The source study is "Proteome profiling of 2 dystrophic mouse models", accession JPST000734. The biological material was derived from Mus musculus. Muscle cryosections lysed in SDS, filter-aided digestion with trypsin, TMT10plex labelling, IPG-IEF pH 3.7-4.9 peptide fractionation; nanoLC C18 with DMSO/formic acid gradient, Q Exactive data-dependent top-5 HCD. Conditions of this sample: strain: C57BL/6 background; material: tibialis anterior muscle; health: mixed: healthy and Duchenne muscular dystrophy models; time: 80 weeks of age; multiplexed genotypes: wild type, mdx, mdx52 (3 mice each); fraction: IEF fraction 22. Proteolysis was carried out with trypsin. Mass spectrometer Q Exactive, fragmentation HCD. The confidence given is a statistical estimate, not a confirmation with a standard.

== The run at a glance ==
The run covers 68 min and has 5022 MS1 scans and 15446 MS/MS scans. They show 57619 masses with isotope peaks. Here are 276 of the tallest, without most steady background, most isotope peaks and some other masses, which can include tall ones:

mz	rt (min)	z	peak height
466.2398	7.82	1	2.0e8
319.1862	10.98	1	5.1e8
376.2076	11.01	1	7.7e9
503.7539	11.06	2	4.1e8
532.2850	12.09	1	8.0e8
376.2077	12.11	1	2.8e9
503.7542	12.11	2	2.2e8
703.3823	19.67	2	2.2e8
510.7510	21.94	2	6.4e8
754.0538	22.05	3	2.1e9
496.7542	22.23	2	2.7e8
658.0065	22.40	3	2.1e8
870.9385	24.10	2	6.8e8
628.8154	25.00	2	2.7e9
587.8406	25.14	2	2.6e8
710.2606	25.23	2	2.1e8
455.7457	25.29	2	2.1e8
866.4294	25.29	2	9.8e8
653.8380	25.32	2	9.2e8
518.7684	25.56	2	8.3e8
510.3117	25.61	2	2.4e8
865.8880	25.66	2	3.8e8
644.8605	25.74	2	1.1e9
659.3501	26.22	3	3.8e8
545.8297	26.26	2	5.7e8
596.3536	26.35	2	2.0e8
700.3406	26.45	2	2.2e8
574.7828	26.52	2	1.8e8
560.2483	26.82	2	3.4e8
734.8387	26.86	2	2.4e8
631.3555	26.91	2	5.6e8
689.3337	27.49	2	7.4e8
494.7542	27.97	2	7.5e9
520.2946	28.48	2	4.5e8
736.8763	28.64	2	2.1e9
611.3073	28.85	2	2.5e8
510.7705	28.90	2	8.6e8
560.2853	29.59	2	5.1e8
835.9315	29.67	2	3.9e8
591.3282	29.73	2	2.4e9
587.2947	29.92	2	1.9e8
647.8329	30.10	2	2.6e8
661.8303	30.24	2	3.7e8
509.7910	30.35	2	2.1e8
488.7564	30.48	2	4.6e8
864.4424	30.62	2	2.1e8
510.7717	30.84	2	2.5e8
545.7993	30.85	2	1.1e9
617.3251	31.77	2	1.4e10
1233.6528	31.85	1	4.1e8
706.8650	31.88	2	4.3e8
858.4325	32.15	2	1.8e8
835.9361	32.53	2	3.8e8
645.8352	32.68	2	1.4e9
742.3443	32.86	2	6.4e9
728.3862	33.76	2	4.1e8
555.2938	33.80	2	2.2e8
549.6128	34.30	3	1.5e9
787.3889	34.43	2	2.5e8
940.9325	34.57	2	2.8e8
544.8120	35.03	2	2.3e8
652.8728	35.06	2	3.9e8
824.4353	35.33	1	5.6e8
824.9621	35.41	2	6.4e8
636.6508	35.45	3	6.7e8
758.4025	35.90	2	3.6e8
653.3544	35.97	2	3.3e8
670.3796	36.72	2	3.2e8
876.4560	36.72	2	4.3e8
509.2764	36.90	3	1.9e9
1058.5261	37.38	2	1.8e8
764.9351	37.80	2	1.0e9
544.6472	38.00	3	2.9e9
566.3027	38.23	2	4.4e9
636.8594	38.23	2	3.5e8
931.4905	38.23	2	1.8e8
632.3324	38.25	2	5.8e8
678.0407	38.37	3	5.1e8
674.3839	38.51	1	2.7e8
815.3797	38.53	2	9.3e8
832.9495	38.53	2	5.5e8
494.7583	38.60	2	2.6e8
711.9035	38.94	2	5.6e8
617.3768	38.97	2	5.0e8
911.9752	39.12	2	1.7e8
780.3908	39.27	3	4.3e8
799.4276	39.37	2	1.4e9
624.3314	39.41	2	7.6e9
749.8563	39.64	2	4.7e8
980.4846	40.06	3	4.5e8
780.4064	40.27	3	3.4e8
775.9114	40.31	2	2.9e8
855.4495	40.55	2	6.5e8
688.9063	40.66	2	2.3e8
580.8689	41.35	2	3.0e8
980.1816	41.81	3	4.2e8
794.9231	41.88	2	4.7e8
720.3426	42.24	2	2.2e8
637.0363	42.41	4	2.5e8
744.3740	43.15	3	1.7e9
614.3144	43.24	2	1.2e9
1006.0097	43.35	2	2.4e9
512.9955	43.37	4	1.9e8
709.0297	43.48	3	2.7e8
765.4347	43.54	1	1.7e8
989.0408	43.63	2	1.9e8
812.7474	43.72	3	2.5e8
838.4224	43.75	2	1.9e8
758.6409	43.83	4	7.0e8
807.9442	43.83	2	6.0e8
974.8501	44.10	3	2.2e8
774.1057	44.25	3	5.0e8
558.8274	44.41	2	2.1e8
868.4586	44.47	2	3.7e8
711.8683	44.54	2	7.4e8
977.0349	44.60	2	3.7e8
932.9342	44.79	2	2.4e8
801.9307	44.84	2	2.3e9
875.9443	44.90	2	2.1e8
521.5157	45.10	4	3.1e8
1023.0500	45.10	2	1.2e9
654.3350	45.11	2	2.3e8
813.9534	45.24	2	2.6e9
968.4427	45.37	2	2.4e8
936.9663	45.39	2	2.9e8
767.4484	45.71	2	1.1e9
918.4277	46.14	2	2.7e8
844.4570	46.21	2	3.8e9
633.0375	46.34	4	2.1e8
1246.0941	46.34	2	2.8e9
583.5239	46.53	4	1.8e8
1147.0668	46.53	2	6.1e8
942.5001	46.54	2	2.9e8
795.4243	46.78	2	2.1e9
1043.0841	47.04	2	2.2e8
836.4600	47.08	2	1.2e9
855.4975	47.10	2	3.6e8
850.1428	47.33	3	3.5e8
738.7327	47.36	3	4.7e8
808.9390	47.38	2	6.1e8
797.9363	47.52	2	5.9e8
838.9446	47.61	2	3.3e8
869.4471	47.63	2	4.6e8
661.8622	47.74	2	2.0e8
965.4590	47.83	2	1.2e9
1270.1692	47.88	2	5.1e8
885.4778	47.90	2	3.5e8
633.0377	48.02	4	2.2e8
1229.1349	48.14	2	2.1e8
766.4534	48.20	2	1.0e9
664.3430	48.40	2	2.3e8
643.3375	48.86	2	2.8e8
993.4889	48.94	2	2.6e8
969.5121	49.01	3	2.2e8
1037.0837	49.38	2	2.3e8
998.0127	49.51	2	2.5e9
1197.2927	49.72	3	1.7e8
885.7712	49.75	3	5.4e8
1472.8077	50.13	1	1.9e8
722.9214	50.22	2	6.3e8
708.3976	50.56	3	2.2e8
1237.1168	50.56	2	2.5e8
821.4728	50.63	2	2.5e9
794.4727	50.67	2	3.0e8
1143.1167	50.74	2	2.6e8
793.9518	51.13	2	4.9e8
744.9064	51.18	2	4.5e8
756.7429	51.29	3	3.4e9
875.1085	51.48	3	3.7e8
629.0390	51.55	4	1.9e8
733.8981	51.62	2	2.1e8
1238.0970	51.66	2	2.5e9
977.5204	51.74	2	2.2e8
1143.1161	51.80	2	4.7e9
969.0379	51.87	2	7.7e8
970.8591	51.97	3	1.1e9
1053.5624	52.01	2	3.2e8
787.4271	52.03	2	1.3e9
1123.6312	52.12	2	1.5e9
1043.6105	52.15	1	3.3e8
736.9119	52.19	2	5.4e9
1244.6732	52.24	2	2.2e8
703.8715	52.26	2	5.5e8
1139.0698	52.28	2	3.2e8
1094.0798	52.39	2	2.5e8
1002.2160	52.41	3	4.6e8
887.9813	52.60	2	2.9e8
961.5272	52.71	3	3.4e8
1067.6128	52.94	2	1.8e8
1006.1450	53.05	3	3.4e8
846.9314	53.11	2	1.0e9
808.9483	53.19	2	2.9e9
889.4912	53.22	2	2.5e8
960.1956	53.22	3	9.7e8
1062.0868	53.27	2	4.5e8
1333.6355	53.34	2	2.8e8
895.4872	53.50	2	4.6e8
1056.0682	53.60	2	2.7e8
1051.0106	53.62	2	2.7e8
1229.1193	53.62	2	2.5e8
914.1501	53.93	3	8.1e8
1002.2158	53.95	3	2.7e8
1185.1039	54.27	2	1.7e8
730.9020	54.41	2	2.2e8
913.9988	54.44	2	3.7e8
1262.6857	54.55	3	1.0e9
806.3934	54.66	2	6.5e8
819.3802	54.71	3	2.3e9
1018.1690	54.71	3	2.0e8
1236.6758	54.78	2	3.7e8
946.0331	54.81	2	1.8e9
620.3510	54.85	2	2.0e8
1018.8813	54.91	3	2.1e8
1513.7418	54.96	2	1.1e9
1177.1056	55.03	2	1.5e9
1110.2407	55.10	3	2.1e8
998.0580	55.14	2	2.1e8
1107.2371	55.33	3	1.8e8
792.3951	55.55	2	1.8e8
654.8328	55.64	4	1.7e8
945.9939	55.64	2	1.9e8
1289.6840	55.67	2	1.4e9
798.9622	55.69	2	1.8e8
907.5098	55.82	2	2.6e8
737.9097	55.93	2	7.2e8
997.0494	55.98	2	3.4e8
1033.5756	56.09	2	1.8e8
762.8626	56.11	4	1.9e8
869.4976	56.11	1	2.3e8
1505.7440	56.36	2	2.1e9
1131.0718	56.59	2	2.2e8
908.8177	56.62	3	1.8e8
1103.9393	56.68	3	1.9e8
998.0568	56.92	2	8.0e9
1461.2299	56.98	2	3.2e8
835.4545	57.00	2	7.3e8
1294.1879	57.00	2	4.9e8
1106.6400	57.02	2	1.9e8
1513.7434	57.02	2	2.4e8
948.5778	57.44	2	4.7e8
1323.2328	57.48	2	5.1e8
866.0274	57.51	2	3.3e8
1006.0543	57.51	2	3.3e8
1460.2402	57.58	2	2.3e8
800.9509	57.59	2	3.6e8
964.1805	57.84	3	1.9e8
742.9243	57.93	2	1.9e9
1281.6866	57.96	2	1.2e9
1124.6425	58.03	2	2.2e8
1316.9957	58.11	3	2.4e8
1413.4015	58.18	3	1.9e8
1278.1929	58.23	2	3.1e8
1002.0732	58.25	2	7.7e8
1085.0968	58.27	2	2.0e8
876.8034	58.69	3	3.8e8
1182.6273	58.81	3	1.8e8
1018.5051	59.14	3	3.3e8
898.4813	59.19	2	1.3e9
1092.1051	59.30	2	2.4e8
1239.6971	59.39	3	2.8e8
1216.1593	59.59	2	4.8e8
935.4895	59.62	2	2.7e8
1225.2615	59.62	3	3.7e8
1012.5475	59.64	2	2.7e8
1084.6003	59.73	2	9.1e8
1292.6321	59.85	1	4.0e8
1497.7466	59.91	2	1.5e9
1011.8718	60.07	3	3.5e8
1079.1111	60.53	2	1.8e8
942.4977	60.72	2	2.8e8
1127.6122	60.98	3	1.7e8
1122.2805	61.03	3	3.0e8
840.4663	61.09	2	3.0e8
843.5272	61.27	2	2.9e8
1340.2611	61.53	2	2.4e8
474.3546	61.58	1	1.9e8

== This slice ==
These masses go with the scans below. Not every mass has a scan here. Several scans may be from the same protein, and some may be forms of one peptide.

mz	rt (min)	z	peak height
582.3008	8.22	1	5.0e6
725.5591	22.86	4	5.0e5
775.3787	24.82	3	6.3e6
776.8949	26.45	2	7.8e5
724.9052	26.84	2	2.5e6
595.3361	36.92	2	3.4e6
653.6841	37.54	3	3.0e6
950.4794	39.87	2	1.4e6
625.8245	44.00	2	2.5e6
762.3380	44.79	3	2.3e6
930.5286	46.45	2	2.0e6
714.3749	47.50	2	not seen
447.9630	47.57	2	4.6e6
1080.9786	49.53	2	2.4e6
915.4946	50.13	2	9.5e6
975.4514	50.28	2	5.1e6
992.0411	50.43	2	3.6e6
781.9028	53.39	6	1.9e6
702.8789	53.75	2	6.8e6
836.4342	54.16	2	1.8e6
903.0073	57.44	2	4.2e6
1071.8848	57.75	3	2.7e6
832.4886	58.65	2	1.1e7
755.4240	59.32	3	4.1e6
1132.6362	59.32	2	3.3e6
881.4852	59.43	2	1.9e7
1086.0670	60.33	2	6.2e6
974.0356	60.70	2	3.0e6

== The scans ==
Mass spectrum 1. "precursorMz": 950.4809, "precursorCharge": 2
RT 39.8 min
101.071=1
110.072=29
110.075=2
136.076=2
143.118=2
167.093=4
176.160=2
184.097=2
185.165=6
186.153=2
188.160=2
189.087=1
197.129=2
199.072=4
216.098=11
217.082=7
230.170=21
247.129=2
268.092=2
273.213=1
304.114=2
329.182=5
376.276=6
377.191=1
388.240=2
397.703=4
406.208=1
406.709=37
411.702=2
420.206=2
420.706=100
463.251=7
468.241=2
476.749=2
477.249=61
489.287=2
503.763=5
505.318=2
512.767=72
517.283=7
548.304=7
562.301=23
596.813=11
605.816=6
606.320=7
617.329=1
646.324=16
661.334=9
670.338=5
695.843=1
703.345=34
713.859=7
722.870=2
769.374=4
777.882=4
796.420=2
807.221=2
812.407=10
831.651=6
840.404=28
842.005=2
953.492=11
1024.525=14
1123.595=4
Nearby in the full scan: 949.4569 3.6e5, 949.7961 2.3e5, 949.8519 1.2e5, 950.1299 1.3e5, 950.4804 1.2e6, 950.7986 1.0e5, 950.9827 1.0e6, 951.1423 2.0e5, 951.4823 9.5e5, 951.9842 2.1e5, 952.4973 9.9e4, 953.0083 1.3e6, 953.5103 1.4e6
Peptide call: [TMT6plex]-ASEEGHLAVSESQLVD (99%)
Fragment matches:
388.24  b_2
517.28  b_3
646.32  b_4
703.35  b_5
840.40  b_6
953.49  b_7
1024.53  b_8
512.77  b_8^2
1123.60  b_9
562.30  b_9^2
605.82  b_10^2
670.34  b_11^2
713.86  b_12^2
777.88  b_13^2
503.76  b_8-18^2
596.81  b_10-18^2
661.33  b_11-18^2
769.37  b_13-17^2
273.21  a_1
489.29  a_3
812.41  a_6
189.09  int SE-28
199.07  int SE-18
216.10  int SQ
217.08  int SE
304.11  int SES
329.18  int SQL
101.07  imm(Q)
110.07  imm(H)
230.17  whole tag
606.32  b_10^2 iso1

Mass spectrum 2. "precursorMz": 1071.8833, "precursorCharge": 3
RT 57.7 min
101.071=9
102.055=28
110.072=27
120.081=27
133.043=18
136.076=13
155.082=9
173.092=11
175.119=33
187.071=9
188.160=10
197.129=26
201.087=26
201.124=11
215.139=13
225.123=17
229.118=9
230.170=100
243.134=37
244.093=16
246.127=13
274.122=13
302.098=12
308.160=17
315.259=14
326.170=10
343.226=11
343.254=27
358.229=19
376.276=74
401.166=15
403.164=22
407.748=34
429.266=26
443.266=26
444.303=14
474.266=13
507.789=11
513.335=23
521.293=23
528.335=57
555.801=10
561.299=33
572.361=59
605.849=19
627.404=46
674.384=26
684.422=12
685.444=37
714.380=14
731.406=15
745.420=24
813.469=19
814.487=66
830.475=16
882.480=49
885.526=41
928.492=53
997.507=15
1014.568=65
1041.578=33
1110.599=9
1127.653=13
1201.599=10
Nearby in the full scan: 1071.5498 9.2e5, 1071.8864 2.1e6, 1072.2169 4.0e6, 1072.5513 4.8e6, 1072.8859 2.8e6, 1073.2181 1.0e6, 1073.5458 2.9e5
Peptide call: [TMT6plex]-LTQLEAELTAVQDENFNAN[Deamidated]HALSGLER (90%)
Fragment matches:
175.12  y_1
474.27  y_4
561.30  y_5
674.38  y_6
745.42  y_7
882.48  y_8
997.51  y_9
343.25  b_1
444.30  b_2
572.36  b_3
685.44  b_4
814.49  b_5
885.53  b_6
1014.57  b_7
1127.65  b_8
315.26  a_1
101.07  imm(Q)
102.06  imm(E)
110.07  imm(H)
120.08  imm(F)
230.17  whole tag

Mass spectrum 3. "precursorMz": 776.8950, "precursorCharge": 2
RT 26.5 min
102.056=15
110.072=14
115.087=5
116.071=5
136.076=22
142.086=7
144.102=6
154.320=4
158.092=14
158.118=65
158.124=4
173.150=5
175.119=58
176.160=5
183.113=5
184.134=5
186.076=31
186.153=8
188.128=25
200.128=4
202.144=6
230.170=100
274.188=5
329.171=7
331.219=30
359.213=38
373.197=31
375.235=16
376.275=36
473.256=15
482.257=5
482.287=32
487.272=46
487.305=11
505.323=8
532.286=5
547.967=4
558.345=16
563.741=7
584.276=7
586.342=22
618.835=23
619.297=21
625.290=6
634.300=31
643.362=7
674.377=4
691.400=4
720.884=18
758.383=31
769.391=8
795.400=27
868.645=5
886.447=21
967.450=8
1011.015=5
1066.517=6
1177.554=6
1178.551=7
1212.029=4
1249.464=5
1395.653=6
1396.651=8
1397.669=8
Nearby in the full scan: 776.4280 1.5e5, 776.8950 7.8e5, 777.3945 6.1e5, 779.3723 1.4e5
Peptide call: [TMT6plex]-EQVGDQYQ[Deamidated]TVR (95%)
Fragment matches:
175.12  y_1
274.19  y_2
375.24  y_3
795.40  y_6
967.45  y_8
1066.52  y_9
359.21  b_1
487.27  b_2
586.34  b_3
643.36  b_4
758.38  b_5
886.45  b_6
1178.55  b_8
158.09  y_1-17
1177.55  y_10-17
331.22  a_1
558.35  a_3
102.06  imm(E)
136.08  imm(Y)
230.17  whole tag

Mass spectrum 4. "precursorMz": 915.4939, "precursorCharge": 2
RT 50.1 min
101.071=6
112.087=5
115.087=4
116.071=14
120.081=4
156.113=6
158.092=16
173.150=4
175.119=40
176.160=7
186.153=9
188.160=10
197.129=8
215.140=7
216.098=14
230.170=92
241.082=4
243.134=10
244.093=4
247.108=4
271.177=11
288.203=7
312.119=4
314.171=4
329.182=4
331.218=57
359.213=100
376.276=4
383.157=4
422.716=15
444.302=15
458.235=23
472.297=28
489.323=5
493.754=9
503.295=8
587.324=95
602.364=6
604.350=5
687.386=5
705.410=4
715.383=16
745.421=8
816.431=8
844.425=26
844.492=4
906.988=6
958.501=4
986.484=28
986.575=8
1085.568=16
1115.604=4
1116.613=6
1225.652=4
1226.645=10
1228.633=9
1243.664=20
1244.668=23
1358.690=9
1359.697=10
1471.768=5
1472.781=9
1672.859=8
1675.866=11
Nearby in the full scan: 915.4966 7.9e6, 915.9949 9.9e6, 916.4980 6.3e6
Peptide call: [TMT6plex]-EIDQEAAVE[Methyl]VSQLR (90%)
Fragment matches:
175.12  y_1
288.20  y_2
503.30  y_4
602.36  y_5
745.42  y_6
844.49  y_7
1115.60  y_10
1243.66  y_11
1358.69  y_12
1471.77  y_13
359.21  b_1
472.30  b_2
587.32  b_3
715.38  b_4
844.43  b_5
1085.57  b_8
1228.63  b_9
158.09  y_1-17
271.18  y_2-17
1225.65  y_11-18
1226.65  y_11-17
331.22  a_1
444.30  a_2
687.39  a_4
816.43  a_5
906.99  p-17^2
215.14  int VE[Methyl]-28
216.10  int SQ
243.13  int VE[Methyl]
244.09  int DQ
314.17  int AVE[Methyl]
329.18  int SQL
101.07  imm(Q)
112.09  imm(R-17)
230.17  whole tag
1244.67  y_11 iso1
1359.70  y_12 iso1

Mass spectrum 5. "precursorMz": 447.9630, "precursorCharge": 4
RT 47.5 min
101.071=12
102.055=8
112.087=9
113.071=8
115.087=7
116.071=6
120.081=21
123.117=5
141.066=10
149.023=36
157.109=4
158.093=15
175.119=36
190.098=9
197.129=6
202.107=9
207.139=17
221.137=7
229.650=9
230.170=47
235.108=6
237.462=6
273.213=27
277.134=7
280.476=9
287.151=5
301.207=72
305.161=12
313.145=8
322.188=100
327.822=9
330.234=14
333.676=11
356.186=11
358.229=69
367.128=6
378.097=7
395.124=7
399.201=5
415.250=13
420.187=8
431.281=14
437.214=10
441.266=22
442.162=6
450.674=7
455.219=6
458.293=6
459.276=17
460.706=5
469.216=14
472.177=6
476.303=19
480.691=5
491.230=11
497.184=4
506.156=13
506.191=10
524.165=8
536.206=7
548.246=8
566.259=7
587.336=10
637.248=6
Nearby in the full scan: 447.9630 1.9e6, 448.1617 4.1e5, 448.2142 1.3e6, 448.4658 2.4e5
Peptide call: [TMT6plex]-AGTQIENIEEDFR and a calcium ion in place of two protons (+37.947 Da), position not fixed by the fragments (90%)
Fragment matches:
175.12  y_1
322.19  y_2
437.21  y_3
566.26  y_4
367.13  y_5^2
480.69  y_7^2
301.21  b_1
358.23  b_2
459.28  b_3
587.34  b_4
157.11  y_1-18
158.09  y_1-17
305.16  y_2-17
420.19  y_3-17
548.25  y_4-18
472.18  y_7-17^2
536.21  y_8-18^2
441.27  b_3-18
273.21  a_1
330.23  a_2
431.28  a_3
395.12  int NIE[Cation:Ca]
524.17  int ENIE[Cation:Ca]
101.07  imm(Q)
102.06  imm(E)
112.09  imm(R-17)
120.08  imm(F)
230.17  whole tag

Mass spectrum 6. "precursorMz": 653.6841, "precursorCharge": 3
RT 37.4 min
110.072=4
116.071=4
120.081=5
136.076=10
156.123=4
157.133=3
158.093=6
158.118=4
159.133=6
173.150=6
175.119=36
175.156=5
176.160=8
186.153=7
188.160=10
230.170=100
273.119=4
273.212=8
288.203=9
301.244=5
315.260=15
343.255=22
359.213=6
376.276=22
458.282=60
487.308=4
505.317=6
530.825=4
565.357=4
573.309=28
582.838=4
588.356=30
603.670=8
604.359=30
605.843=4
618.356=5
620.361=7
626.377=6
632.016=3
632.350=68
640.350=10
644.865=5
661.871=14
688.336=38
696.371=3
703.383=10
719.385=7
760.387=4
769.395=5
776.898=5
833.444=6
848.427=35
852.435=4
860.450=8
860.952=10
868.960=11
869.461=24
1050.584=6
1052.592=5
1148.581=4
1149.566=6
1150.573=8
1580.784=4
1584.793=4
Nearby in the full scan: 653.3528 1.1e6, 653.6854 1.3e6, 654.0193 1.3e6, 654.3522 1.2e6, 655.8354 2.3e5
Peptide call: [TMT6plex]-LDDDFK[TMT6plex]DM[Oxidation]EK[TMT6plex] (99%)
Fragment matches:
376.28  y_1
505.32  y_2
343.26  b_1
458.28  b_2
573.31  b_3
688.34  b_4
487.31  y_2-18
588.36  y_3-64
703.38  y_4-64
315.26  a_1
632.35  p-64^3
620.36  int DFK[TMT6plex]
120.08  imm(F)
230.17  whole tag

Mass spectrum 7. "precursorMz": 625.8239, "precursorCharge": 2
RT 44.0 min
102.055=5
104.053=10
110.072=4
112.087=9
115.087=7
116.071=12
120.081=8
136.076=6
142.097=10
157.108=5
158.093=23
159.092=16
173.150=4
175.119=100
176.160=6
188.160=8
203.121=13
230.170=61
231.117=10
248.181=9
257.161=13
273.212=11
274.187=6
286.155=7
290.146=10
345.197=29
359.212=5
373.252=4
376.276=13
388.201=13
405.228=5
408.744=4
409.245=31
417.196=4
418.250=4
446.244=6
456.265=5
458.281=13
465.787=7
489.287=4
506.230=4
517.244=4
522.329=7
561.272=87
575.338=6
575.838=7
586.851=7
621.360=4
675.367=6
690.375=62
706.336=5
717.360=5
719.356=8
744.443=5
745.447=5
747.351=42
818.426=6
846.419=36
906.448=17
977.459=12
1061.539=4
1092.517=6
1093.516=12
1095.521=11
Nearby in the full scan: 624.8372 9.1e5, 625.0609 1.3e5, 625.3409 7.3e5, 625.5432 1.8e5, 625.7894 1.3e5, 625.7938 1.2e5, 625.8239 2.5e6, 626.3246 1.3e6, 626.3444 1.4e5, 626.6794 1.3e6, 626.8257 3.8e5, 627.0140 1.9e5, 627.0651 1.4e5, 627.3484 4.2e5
Peptide call: [TMT6plex]-DTDWVMVR (99%)
Fragment matches:
175.12  y_1
274.19  y_2
405.23  y_3
690.38  y_5
906.45  y_7
345.20  b_1
446.24  b_2
561.27  b_3
747.35  b_4
846.42  b_5
977.46  b_6
157.11  y_1-18
158.09  y_1-17
257.16  y_2-17
388.20  y_3-17
418.25  a_2
719.36  a_4
818.43  a_5
203.12  int VM-28
231.12  int VM
286.16  int WV
417.20  int WVM
104.05  imm(M)
112.09  imm(R-17)
159.09  imm(W)
230.17  whole tag

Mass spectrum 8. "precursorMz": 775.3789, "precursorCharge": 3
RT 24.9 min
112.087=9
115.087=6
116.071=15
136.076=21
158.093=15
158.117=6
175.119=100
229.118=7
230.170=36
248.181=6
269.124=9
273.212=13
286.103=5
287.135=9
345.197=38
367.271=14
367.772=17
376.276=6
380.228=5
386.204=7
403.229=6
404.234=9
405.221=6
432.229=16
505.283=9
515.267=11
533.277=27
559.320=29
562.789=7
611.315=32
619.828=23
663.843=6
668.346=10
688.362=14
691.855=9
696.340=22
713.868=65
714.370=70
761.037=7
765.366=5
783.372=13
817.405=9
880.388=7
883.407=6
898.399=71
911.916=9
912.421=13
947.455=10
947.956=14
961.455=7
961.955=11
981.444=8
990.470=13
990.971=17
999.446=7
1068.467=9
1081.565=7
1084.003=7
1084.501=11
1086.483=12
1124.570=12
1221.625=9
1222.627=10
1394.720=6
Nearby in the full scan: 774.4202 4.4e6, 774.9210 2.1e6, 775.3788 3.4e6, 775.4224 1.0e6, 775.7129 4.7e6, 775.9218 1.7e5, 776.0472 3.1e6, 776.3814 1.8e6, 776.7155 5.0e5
Peptide call: [TMT6plex]-DSTYSDTSPPAREEGVVER (99%)
Fragment matches:
175.12  y_1
403.23  y_3
559.32  y_5
688.36  y_6
817.41  y_7
619.83  y_11^2
713.87  y_13^2
990.47  y_18^2
345.20  b_1
432.23  b_2
533.28  b_3
696.34  b_4
783.37  b_5
898.40  b_6
999.45  b_7
1086.48  b_8
883.41  b_14^2
911.92  b_15^2
961.46  b_16^2
158.09  y_1-17
287.14  y_2-17
386.20  y_3-17
1124.57  y_10-17
562.79  y_10-17^2
1221.63  y_11-17
611.32  y_11-17^2
515.27  b_3-18
765.37  b_5-18
880.39  b_6-18
981.44  b_7-18
1068.47  b_8-18
404.23  a_2
505.28  a_3
668.35  a_4
229.12  int VE
112.09  imm(R-17)
136.08  imm(Y)
230.17  whole tag
714.37  y_13^2 iso1
912.42  b_15^2 iso1
961.96  b_16^2 iso1
990.97  y_18^2 iso1
1222.63  y_11-17 iso1

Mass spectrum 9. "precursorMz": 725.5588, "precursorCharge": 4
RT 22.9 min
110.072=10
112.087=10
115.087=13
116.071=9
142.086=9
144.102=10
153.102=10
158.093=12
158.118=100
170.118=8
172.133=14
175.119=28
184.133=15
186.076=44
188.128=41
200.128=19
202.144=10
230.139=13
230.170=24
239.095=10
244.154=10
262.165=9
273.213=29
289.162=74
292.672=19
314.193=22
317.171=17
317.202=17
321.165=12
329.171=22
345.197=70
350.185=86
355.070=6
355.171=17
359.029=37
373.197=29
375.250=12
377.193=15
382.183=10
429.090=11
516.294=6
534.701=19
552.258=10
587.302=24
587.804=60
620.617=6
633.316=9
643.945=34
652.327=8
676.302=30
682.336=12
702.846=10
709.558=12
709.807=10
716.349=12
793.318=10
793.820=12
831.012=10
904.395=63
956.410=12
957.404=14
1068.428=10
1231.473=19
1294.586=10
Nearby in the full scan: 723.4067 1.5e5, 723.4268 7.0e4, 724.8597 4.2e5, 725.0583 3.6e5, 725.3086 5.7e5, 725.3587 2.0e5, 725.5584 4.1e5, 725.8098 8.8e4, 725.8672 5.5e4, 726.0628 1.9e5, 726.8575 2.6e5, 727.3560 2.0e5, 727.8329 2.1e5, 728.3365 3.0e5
Peptide call: [TMT6plex]-DM[Oxidation]RDPAVC[Carbamidomethyl]RPC[Carbamidomethyl]DC[Carbamidomethyl]DPMGSQDGGR with an M+2 precursor (85%)
Fragment matches:
175.12  y_1
289.16  y_3
676.30  y_7
904.40  y_9
345.20  b_1
382.18  b_4^2
158.09  y_1-17
317.20  a_1
112.09  imm(R-17)
230.17  whole tag

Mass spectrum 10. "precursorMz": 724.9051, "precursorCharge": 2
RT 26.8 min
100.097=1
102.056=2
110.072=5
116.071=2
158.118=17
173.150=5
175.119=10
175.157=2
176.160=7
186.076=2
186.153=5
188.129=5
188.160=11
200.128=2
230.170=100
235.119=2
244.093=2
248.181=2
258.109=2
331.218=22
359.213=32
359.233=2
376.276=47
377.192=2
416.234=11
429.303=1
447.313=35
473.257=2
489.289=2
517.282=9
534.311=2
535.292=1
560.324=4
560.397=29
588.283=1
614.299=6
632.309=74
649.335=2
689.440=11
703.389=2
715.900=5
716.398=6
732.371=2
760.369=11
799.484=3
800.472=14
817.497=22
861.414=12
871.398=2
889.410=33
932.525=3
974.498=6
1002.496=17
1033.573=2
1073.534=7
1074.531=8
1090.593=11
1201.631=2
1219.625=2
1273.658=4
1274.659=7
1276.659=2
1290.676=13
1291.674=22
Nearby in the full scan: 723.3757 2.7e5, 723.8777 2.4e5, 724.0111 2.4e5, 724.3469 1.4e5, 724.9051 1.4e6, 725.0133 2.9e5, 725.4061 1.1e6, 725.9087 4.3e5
Peptide call: [TMT6plex]-EGTDQELAK[TMT6plex] (99%)
Fragment matches:
376.28  y_1
447.31  y_2
560.40  y_3
689.44  y_4
817.50  y_5
932.53  y_6
1033.57  y_7
1090.59  y_8
359.21  b_1
416.23  b_2
517.28  b_3
632.31  b_4
760.37  b_5
889.41  b_6
1002.50  b_7
1073.53  b_8
429.30  y_2-18
799.48  y_5-18
800.47  y_5-17
614.30  b_4-18
871.40  b_6-18
331.22  a_1
489.29  a_3
732.37  a_5
861.41  a_6
974.50  a_7
715.90  p-18^2
244.09  int DQ
258.11  int QE
102.06  imm(E)
230.17  whole tag
716.40  p-18^2 iso1
1074.53  b_8 iso1

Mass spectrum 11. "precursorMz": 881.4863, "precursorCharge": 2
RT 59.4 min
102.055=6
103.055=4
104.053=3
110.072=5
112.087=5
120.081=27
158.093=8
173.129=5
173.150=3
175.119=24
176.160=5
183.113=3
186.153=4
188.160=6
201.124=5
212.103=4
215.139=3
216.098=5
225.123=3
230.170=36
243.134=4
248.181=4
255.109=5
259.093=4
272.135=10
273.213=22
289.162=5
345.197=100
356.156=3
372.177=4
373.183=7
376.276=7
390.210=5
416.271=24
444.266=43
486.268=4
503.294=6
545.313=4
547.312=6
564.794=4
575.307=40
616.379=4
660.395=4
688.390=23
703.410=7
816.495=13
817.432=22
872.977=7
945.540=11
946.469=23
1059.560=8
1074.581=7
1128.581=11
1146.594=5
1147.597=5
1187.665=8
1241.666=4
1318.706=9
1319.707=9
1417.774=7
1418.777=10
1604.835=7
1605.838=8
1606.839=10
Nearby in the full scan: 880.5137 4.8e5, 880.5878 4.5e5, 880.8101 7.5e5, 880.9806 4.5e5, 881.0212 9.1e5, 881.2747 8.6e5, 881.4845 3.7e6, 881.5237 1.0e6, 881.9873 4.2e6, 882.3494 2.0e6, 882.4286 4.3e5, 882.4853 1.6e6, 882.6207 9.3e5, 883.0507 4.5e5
Peptide call: [TMT6plex]-DVMLEELSLLTNR (99%)
Fragment matches:
175.12  y_1
289.16  y_2
390.21  y_3
503.29  y_4
616.38  y_5
703.41  y_6
816.50  y_7
945.54  y_8
1074.58  y_9
1187.67  y_10
1318.71  y_11
1417.77  y_12
345.20  b_1
444.27  b_2
575.31  b_3
688.39  b_4
817.43  b_5
946.47  b_6
1059.56  b_7
1146.59  b_8
158.09  y_1-17
272.14  y_2-17
373.18  y_3-17
486.27  y_4-17
1128.58  b_8-18
1241.67  b_9-18
416.27  a_2
547.31  a_3
660.40  a_4
872.98  p-17^2
173.13  int LS-28
183.11  int LS-18
201.12  int LS
215.14  int LT
216.10  int TN
225.12  int LE-18
243.13  int LE
259.09  int EE
372.18  int LEE
102.06  imm(E)
104.05  imm(M)
112.09  imm(R-17)
230.17  whole tag
1147.60  b_8 iso1
1319.71  y_11 iso1
1418.78  y_12 iso1

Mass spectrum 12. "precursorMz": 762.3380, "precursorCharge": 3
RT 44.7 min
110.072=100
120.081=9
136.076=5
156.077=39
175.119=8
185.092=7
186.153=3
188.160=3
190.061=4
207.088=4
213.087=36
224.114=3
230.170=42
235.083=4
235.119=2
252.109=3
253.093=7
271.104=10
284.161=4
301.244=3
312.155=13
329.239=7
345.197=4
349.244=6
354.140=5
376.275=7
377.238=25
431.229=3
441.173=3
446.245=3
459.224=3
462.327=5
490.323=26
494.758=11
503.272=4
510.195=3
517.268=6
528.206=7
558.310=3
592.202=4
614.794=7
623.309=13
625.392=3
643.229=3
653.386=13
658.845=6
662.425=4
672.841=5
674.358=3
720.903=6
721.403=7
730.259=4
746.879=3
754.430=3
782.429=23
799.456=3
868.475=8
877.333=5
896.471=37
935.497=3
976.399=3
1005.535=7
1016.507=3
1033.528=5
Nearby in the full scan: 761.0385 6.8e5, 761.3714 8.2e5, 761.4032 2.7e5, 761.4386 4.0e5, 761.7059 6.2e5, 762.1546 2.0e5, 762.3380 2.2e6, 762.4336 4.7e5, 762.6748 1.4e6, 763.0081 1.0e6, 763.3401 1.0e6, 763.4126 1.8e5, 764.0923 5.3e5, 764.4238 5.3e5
Peptide call: [TMT6plex]-FIYENHPDVFSDSSM[Oxidation]DH (99%)
Fragment matches:
156.08  y_1
271.10  y_2
592.20  y_5
377.24  b_1
490.32  b_2
653.39  b_3
782.43  b_4
896.47  b_5
1033.53  b_6
517.27  b_6^2
623.31  b_8^2
672.84  b_9^2
253.09  y_2-18
354.14  y_3-64
441.17  y_4-64
528.21  y_5-64
643.23  y_6-64
730.26  y_7-64
877.33  y_8-64
976.40  y_9-64
1016.51  b_6-17
614.79  b_8-17^2
349.24  a_1
462.33  a_2
625.39  a_3
754.43  a_4
868.48  a_5
1005.54  a_6
185.09  int PD-28
213.09  int PD
224.11  int NH-28
235.12  int HP
252.11  int NH
312.16  int PDV
459.22  int PDVF
110.07  imm(H)
120.08  imm(F)
136.08  imm(Y)
230.17  whole tag

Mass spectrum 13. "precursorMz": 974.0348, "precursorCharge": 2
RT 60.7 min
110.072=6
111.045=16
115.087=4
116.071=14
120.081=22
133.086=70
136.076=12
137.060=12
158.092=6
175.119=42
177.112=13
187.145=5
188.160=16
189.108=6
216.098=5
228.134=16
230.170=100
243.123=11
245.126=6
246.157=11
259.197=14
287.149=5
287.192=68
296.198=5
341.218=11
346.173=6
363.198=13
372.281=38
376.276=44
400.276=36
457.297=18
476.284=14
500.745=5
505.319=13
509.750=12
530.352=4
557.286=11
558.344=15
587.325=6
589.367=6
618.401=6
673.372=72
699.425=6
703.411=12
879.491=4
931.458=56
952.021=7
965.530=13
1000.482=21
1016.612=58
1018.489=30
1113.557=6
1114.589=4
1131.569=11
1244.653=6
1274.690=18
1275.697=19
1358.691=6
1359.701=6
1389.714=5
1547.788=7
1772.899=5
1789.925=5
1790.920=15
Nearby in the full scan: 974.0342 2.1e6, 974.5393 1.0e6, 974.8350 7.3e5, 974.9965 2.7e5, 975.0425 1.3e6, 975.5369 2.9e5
Peptide call: [TMT6plex]-GLGTDE[Methyl]DSILNLLTSR (70%); [TMT6plex]-GLGTDED[Methyl]SILNLLTSR (15%)
Fragment matches, assuming the first:
175.12  y_1
363.20  y_3
476.28  y_4
589.37  y_5
703.41  y_6
1016.61  y_9
1274.69  y_11
1389.71  y_12
1547.79  y_14
287.19  b_1
400.28  b_2
457.30  b_3
558.34  b_4
673.37  b_5
931.46  b_7
1018.49  b_8
1131.57  b_9
1244.65  b_10
1358.69  b_11
158.09  y_1-17
245.13  y_2-17
346.17  y_3-17
1000.48  b_8-18
1113.56  b_9-18
259.20  a_1
372.28  a_2
530.35  a_4
965.53  p-17^2
228.13  int LN
341.22  int ILN
230.17  whole tag
1275.70  y_11 iso1
1359.70  b_11 iso1

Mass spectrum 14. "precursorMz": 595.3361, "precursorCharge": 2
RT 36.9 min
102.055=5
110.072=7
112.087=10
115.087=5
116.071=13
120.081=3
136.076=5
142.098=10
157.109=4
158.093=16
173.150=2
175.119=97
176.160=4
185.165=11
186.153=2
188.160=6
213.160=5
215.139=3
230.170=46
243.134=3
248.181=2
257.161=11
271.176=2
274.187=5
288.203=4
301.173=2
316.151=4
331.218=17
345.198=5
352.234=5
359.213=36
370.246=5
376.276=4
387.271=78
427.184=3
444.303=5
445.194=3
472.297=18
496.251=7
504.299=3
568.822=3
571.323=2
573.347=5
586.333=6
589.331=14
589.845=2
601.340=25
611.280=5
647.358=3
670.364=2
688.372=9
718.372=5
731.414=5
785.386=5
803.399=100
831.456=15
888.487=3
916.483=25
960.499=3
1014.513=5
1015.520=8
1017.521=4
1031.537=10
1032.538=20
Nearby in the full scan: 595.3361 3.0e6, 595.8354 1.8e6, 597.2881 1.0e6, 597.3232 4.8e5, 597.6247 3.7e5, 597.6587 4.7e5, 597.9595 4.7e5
Peptide call: [TMT6plex]-ELESDLVR (99%)
Fragment matches:
175.12  y_1
274.19  y_2
387.27  y_3
589.33  y_5
718.37  y_6
831.46  y_7
359.21  b_1
472.30  b_2
601.34  b_3
688.37  b_4
803.40  b_5
916.48  b_6
157.11  y_1-18
158.09  y_1-17
257.16  y_2-17
370.25  y_3-17
571.32  y_5-18
670.36  b_4-18
785.39  b_5-18
331.22  a_1
444.30  a_2
573.35  a_3
888.49  a_6
586.33  p-18^2
185.17  int LV-28
213.16  int LV
215.14  int LE-28
243.13  int LE
316.15  int SDL
445.19  int LESD
102.06  imm(E)
112.09  imm(R-17)
230.17  whole tag

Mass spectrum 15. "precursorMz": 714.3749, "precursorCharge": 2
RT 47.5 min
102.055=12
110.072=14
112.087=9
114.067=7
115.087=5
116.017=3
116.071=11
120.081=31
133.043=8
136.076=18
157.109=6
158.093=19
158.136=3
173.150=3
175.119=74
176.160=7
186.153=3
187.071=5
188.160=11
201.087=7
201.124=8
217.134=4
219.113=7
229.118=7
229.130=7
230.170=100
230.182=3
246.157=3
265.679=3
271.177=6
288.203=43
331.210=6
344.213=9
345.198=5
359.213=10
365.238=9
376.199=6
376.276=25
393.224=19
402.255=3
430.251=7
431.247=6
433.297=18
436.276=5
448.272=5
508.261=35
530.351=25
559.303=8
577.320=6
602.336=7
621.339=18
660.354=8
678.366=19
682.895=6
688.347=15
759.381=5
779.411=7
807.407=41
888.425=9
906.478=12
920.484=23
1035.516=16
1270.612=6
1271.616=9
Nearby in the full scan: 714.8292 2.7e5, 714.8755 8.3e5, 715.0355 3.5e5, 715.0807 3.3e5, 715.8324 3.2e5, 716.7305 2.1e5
Peptide call: [TMT6plex]-YDLGEVEFAR (99%)
Fragment matches:
175.12  y_1
246.16  y_2
393.22  y_3
920.48  y_8
508.26  b_2
621.34  b_3
678.37  b_4
807.41  b_5
906.48  b_6
1035.52  b_7
157.11  y_1-18
158.09  y_1-17
229.13  y_2-17
376.20  y_3-17
660.35  b_4-18
365.24  a_1
779.41  a_5
187.07  int GE
201.12  int DL-28
219.11  int FA
229.12  int DL
102.06  imm(E)
112.09  imm(R-17)
120.08  imm(F)
136.08  imm(Y)
230.17  whole tag

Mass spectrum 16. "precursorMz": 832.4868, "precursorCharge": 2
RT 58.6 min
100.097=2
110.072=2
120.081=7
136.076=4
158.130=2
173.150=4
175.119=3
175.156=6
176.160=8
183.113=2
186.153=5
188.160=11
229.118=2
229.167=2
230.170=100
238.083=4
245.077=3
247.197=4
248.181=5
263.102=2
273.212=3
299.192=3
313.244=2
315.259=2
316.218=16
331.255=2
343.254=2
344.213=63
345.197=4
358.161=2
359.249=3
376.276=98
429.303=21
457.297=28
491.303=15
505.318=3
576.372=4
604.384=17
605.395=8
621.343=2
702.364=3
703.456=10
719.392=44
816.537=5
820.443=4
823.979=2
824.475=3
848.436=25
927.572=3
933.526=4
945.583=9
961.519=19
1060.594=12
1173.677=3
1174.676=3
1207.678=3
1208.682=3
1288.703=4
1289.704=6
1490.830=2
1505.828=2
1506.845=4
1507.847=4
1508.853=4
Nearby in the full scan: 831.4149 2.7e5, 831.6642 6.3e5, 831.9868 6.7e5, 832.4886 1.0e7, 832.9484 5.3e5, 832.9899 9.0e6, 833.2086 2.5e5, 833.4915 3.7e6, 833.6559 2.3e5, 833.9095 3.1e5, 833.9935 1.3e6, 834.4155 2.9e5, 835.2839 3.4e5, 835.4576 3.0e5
Peptide call: [TMT6plex]-NLFDELVLDK[TMT6plex] (99%)
Fragment matches:
376.28  y_1
491.30  y_2
604.38  y_3
703.46  y_4
816.54  y_5
945.58  y_6
1207.68  y_8
344.21  b_1
457.30  b_2
719.39  b_4
848.44  b_5
961.52  b_6
1060.59  b_7
1173.68  b_8
1288.70  b_9
359.25  y_1-17
927.57  y_6-18
702.36  b_4-17
316.22  a_1
429.30  a_2
576.37  a_3
820.44  a_5
933.53  a_6
823.98  p-17^2
229.12  int LD
245.08  int DE
263.10  int FD
358.16  int DEL
120.08  imm(F)
230.17  whole tag
824.48  p-17^2 iso1
1174.68  b_8 iso1
1208.68  y_8 iso1
1289.70  b_9 iso1

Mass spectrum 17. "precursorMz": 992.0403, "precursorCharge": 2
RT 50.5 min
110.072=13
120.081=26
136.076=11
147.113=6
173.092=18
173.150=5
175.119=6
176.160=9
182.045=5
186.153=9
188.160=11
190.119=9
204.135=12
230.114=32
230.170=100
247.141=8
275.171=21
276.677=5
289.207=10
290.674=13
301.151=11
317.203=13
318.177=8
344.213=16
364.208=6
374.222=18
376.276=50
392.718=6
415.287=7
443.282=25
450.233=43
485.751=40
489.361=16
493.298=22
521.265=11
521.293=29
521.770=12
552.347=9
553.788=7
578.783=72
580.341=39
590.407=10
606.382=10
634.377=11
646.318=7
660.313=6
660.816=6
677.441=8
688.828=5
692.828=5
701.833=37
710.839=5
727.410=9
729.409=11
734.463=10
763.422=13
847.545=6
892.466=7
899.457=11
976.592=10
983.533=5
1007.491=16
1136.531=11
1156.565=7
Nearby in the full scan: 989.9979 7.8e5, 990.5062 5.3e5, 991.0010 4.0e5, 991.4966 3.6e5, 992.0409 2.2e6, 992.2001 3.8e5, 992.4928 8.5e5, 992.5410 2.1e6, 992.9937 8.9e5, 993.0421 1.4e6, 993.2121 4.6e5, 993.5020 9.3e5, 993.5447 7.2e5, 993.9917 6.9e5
Peptide call: [TMT6plex]-SGFIEEDELGSTLK[TMT6plex] (75%)
Fragment matches:
376.28  y_1
489.36  y_2
590.41  y_3
677.44  y_4
734.46  y_5
847.55  y_6
976.59  y_7
317.20  b_1
374.22  b_2
521.29  b_3
634.38  b_4
763.42  b_5
892.47  b_6
1007.49  b_7
1136.53  b_8
289.21  a_1
493.30  a_3
606.38  a_4
983.53  p-17^2
120.08  imm(F)
230.17  whole tag

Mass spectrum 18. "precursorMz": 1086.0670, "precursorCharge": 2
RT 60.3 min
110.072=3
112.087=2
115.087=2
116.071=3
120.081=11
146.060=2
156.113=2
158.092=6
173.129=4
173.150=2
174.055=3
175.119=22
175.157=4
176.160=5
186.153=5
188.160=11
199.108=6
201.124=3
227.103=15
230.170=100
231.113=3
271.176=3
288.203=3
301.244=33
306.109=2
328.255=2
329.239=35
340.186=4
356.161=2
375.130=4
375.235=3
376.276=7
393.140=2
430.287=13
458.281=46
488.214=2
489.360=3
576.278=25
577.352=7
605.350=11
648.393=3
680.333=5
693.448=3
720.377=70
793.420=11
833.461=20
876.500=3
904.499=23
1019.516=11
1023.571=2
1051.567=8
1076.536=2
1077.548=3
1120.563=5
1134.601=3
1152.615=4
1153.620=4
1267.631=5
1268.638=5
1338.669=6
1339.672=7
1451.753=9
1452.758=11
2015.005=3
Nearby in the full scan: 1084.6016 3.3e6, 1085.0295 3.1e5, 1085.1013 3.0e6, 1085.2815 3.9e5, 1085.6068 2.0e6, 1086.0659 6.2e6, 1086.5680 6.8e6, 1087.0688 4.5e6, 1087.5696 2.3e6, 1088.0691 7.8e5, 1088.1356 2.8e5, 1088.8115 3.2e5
Peptide call: [TMT6plex]-VEFDLAFTPEISW[Dioxidation]SLR (90%)
Fragment matches:
175.12  y_1
288.20  y_2
375.24  y_3
680.33  y_5
793.42  y_6
1019.52  y_8
1120.56  y_9
1267.63  y_10
1338.67  y_11
1451.75  y_12
329.24  b_1
458.28  b_2
605.35  b_3
720.38  b_4
833.46  b_5
904.50  b_6
1051.57  b_7
1152.62  b_8
158.09  y_1-17
271.18  y_2-17
576.28  y_4-17
1134.60  b_8-18
301.24  a_1
430.29  a_2
577.35  a_3
876.50  a_6
1023.57  a_7
1077.55  p-17^2
173.13  int IS-28
199.11  int TP
201.12  int IS
227.10  int PE
306.11  int SW[Dioxidation]
340.19  int PEI
375.13  int SW[Dioxidation]S-18
393.14  int SW[Dioxidation]S
112.09  imm(R-17)
120.08  imm(F)
230.17  whole tag
1153.62  b_8 iso1
1268.64  y_10 iso1
1339.67  y_11 iso1
1452.76  y_12 iso1

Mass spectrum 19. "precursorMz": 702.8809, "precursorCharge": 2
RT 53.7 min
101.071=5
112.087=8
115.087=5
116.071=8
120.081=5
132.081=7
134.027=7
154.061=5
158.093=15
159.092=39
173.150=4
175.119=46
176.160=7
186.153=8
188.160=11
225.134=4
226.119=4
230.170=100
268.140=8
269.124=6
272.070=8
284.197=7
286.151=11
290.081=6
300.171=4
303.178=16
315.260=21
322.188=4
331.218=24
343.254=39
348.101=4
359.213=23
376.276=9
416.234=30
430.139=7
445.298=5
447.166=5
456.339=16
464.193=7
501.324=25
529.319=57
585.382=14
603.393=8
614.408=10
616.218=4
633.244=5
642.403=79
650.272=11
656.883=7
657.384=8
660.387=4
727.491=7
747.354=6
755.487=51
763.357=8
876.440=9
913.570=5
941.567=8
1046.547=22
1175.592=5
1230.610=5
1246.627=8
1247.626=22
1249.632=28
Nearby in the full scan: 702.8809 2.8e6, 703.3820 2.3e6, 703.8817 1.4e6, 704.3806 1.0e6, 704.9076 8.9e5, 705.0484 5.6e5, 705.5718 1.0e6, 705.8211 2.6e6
Peptide call: [TMT6plex]-EGLLLWC[Carbamidomethyl]Q[Deamidated]R (99%)
Fragment matches:
175.12  y_1
464.19  y_3
650.27  y_4
763.36  y_5
876.44  y_6
1046.55  y_8
359.21  b_1
416.23  b_2
529.32  b_3
642.40  b_4
755.49  b_5
941.57  b_6
158.09  y_1-17
286.15  y_2-18
447.17  y_3-17
633.24  y_4-17
331.22  a_1
501.32  a_3
614.41  a_4
727.49  a_5
913.57  a_6
284.20  int GLL
290.08  int C[Carbamidomethyl]Q[Deamidated]
300.17  int LW
112.09  imm(R-17)
159.09  imm(W)
230.17  whole tag

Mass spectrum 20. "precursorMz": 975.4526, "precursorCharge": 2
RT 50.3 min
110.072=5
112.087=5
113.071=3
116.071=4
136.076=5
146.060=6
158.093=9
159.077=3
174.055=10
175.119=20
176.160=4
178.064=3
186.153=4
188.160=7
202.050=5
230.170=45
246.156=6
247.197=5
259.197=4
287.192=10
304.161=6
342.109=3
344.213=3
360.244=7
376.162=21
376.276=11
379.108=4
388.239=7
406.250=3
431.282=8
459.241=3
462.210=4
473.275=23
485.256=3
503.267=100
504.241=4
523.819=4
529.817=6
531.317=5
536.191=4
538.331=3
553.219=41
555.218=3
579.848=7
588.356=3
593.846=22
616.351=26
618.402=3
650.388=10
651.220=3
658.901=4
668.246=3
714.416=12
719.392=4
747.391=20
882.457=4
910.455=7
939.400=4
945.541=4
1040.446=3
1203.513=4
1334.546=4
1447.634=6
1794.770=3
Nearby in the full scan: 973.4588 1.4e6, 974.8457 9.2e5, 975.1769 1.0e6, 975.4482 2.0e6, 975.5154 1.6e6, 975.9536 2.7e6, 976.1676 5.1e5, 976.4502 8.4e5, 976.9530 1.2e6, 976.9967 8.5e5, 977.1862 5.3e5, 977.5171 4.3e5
Peptide call: [TMT6plex]-GTDIMYTGTLDC[Carbamidomethyl]W[Dioxidation]R (90%)
Fragment matches:
175.12  y_1
553.22  y_3
668.25  y_4
939.40  y_7
1040.45  y_8
1203.51  y_9
1334.55  y_10
1447.63  y_11
287.19  b_1
388.24  b_2
503.27  b_3
616.35  b_4
747.39  b_5
910.46  b_6
158.09  y_1-17
376.16  y_2-17
536.19  y_3-17
651.22  y_4-17
485.26  b_3-18
259.20  a_1
360.24  a_2
588.36  a_4
719.39  a_5
882.46  a_6
159.08  int TG
379.11  int C[Carbamidomethyl]W[Dioxidation]
112.09  imm(R-17)
136.08  imm(Y)
230.17  whole tag

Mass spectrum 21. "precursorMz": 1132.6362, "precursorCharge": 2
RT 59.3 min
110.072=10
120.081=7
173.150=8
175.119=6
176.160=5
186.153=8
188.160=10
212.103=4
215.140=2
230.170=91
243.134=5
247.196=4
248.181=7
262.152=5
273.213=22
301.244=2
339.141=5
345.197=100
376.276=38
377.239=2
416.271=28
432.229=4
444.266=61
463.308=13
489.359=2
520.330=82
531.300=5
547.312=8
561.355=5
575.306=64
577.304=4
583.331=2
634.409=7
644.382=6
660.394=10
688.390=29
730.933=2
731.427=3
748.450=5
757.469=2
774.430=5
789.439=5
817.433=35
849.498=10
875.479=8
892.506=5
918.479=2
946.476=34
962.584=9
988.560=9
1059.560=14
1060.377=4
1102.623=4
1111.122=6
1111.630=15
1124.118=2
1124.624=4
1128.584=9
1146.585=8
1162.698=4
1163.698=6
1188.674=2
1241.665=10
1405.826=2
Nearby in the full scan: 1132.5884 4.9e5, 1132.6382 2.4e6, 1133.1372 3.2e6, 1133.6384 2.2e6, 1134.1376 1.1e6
Relative to scan 11, the neutral mass is about 502.30 Da heavier. The peaks in common include scan 11's b_1, b_2, b_3, b_4, b_5, b_6, b_7 and b_8. Shifted by that mass: scan 11's y_3 to 892.51 (y_6 here).
Peptide call: [TMT6plex]-DVMLEELSLLTN[Deamidated]RGSK[TMT6plex] (90%)
Fragment matches:
376.28  y_1
463.31  y_2
520.33  y_3
892.51  y_6
345.20  b_1
444.27  b_2
575.31  b_3
688.39  b_4
817.43  b_5
946.48  b_6
1059.56  b_7
1146.59  b_8
774.43  y_5-17
875.48  y_6-17
988.56  y_7-17
1188.67  y_9-17
1128.58  b_8-18
1241.67  b_9-18
416.27  a_2
547.31  a_3
660.39  a_4
789.44  a_5
918.48  a_6
1124.12  p-17^2
215.14  int LT
243.13  int LE
230.17  whole tag
1124.62  p-17^2 iso1

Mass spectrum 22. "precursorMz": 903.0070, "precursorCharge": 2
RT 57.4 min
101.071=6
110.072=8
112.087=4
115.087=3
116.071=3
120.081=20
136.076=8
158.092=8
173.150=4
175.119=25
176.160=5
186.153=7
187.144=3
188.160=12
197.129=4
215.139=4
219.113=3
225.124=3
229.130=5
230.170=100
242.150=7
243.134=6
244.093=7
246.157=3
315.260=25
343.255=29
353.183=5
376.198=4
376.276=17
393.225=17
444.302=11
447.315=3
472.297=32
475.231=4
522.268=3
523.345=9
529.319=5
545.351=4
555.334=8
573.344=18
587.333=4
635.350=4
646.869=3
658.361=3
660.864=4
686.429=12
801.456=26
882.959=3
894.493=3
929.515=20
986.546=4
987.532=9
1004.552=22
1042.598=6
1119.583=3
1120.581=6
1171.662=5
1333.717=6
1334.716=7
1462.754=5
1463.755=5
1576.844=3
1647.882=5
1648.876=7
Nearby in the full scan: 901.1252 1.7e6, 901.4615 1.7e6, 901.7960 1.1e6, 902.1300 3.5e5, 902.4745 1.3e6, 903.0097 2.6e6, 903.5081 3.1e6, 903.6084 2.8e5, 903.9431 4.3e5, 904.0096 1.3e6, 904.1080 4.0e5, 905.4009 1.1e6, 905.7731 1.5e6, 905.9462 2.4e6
Peptide call: [TMT6plex]-LETIDQLQLEFAR (99%)
Fragment matches:
175.12  y_1
246.16  y_2
393.23  y_3
522.27  y_4
635.35  y_5
1004.55  y_8
1119.58  y_9
1333.72  y_11
1462.75  y_12
343.26  b_1
472.30  b_2
573.34  b_3
686.43  b_4
801.46  b_5
929.52  b_6
1042.60  b_7
158.09  y_1-17
229.13  y_2-17
376.20  y_3-17
986.55  y_8-18
987.53  y_8-17
555.33  b_3-18
315.26  a_1
444.30  a_2
545.35  a_3
894.49  p-17^2
187.14  int TI-28
197.13  int TI-18
215.14  int TI
219.11  int FA
225.12  int LE-18
242.15  int QL
243.13  int LE
244.09  int DQ
101.07  imm(Q)
112.09  imm(R-17)
120.08  imm(F)
230.17  whole tag
1334.72  y_11 iso1
1463.76  y_12 iso1

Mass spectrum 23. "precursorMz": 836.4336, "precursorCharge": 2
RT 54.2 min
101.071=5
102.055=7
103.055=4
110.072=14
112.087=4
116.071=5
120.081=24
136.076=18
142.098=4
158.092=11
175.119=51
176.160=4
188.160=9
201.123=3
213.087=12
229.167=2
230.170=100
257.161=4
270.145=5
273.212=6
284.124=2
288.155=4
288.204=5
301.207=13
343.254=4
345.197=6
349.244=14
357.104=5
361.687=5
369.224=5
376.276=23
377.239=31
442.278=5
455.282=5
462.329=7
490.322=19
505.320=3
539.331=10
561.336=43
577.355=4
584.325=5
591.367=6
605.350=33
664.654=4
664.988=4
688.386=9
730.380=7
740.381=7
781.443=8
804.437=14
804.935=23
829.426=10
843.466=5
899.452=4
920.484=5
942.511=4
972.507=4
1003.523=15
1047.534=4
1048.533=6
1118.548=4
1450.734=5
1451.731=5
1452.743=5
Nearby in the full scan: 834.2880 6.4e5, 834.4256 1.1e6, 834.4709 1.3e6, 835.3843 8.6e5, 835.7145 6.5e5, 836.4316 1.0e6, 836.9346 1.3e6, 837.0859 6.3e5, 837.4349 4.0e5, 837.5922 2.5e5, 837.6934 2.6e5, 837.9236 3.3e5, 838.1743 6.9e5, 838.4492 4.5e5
Peptide call: [TMT6plex]-FIDM[Oxidation]FPDSSLVR (99%)
Fragment matches:
175.12  y_1
561.34  y_5
920.48  y_8
377.24  b_1
490.32  b_2
605.35  b_3
899.45  b_5
158.09  y_1-17
257.16  y_2-17
1003.52  y_9-64
1118.55  y_10-64
688.39  b_4-64
1047.53  b_7-64
349.24  a_1
462.33  a_2
577.36  a_3
804.44  p-64^2
270.15  int SSL-18
288.16  int SSL
112.09  imm(R-17)
120.08  imm(F)
230.17  whole tag
804.94  p-64^2 iso1

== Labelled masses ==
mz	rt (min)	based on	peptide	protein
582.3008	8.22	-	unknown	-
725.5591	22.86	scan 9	[TMT6plex]-DM[Oxidation]RDPAVC[Carbamidomethyl]RPC[Carbamidomethyl]DC[Carbamidomethyl]DPMGSQDGGR with an M+2 precursor	Lamb2
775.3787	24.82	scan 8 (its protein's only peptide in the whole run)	[TMT6plex]-DSTYSDTSPPAREEGVVER	Kcnc4 (rests on one peptide)
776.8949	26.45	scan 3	[TMT6plex]-EQVGDQYQ[Deamidated]TVR	Lamb2
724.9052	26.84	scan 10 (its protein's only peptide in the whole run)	[TMT6plex]-EGTDQELAK[TMT6plex]	Numa1 (rests on one peptide)
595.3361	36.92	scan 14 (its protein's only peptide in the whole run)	[TMT6plex]-ELESDLVR	Golga4 (rests on one peptide)
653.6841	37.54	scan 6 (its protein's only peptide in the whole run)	[TMT6plex]-LDDDFK[TMT6plex]DM[Oxidation]EK[TMT6plex]	Sh3gl1 (rests on one peptide)
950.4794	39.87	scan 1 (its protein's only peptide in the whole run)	[TMT6plex]-ASEEGHLAVSESQLVD	Slc41a3 (rests on one peptide)
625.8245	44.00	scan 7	[TMT6plex]-DTDWVMVR	Pi4k2a
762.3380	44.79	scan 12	[TMT6plex]-FIYENHPDVFSDSSM[Oxidation]DH	Myoz1
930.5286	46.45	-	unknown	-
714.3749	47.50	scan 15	[TMT6plex]-YDLGEVEFAR	Actn3
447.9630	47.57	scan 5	[TMT6plex]-AGTQIENIEEDFR and a calcium ion in place of two protons (+37.947 Da), position not fixed by the fragments	Actn3 (or a close relative)
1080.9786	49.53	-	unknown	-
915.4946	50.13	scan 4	[TMT6plex]-EIDQEAAVE[Methyl]VSQLR	Uqcrfs1
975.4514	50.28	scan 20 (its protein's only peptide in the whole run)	[TMT6plex]-GTDIMYTGTLDC[Carbamidomethyl]W[Dioxidation]R	Slc25a5 (rests on one peptide)
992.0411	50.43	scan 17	[TMT6plex]-SGFIEEDELGSTLK[TMT6plex] (uncertain)	-
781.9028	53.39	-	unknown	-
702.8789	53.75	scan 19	[TMT6plex]-EGLLLWC[Carbamidomethyl]Q[Deamidated]R	Actn3 (or a close relative)
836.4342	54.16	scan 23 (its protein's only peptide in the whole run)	[TMT6plex]-FIDM[Oxidation]FPDSSLVR	Supv3l1 (rests on one peptide)
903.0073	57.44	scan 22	[TMT6plex]-LETIDQLQLEFAR	Actn3
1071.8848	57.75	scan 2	[TMT6plex]-LTQLEAELTAVQDENFNAN[Deamidated]HALSGLER	Lamb2
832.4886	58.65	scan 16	[TMT6plex]-NLFDELVLDK[TMT6plex]	Mug1
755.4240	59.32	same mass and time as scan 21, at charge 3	[TMT6plex]-DVMLEELSLLTN[Deamidated]RGSK[TMT6plex]	Myoz1
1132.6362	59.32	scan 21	[TMT6plex]-DVMLEELSLLTN[Deamidated]RGSK[TMT6plex]	Myoz1
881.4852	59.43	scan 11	[TMT6plex]-DVMLEELSLLTNR	Myoz1
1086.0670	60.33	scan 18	[TMT6plex]-VEFDLAFTPEISW[Dioxidation]SLR	Mug1
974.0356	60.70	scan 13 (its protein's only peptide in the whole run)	[TMT6plex]-GLGTDE[Methyl]DSILNLLTSR (site uncertain)	Anxa5 (rests on one peptide)

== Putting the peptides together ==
- Scans 2, 3 and 9: 3 peptides of Laminin subunit beta-2 (Lamb2, Q61292). These scans cover residues 403-425, 1277-1303 and 1705-1715 of its 1799 residues.
- Scans 5, 15, 19 and 22: 4 peptides of Alpha-actinin-3 (Actn3, O88990). These scans cover residues 61-73, 161-169, 517-529 and 793-802 of its 900 residues. 2 of the peptides could also come from a close relative.
- Scans 11, 12 and 21: 3 peptides of Myozenin-1 (Myoz1, Q9JK37). These scans cover residues 43-58 and 70-86 of its 296 residues.
- Scans 16 and 18: 2 peptides of Murinoglobulin-1 (Mug1, P28665). These scans cover residues 72-81 and 693-708 of its 1476 residues.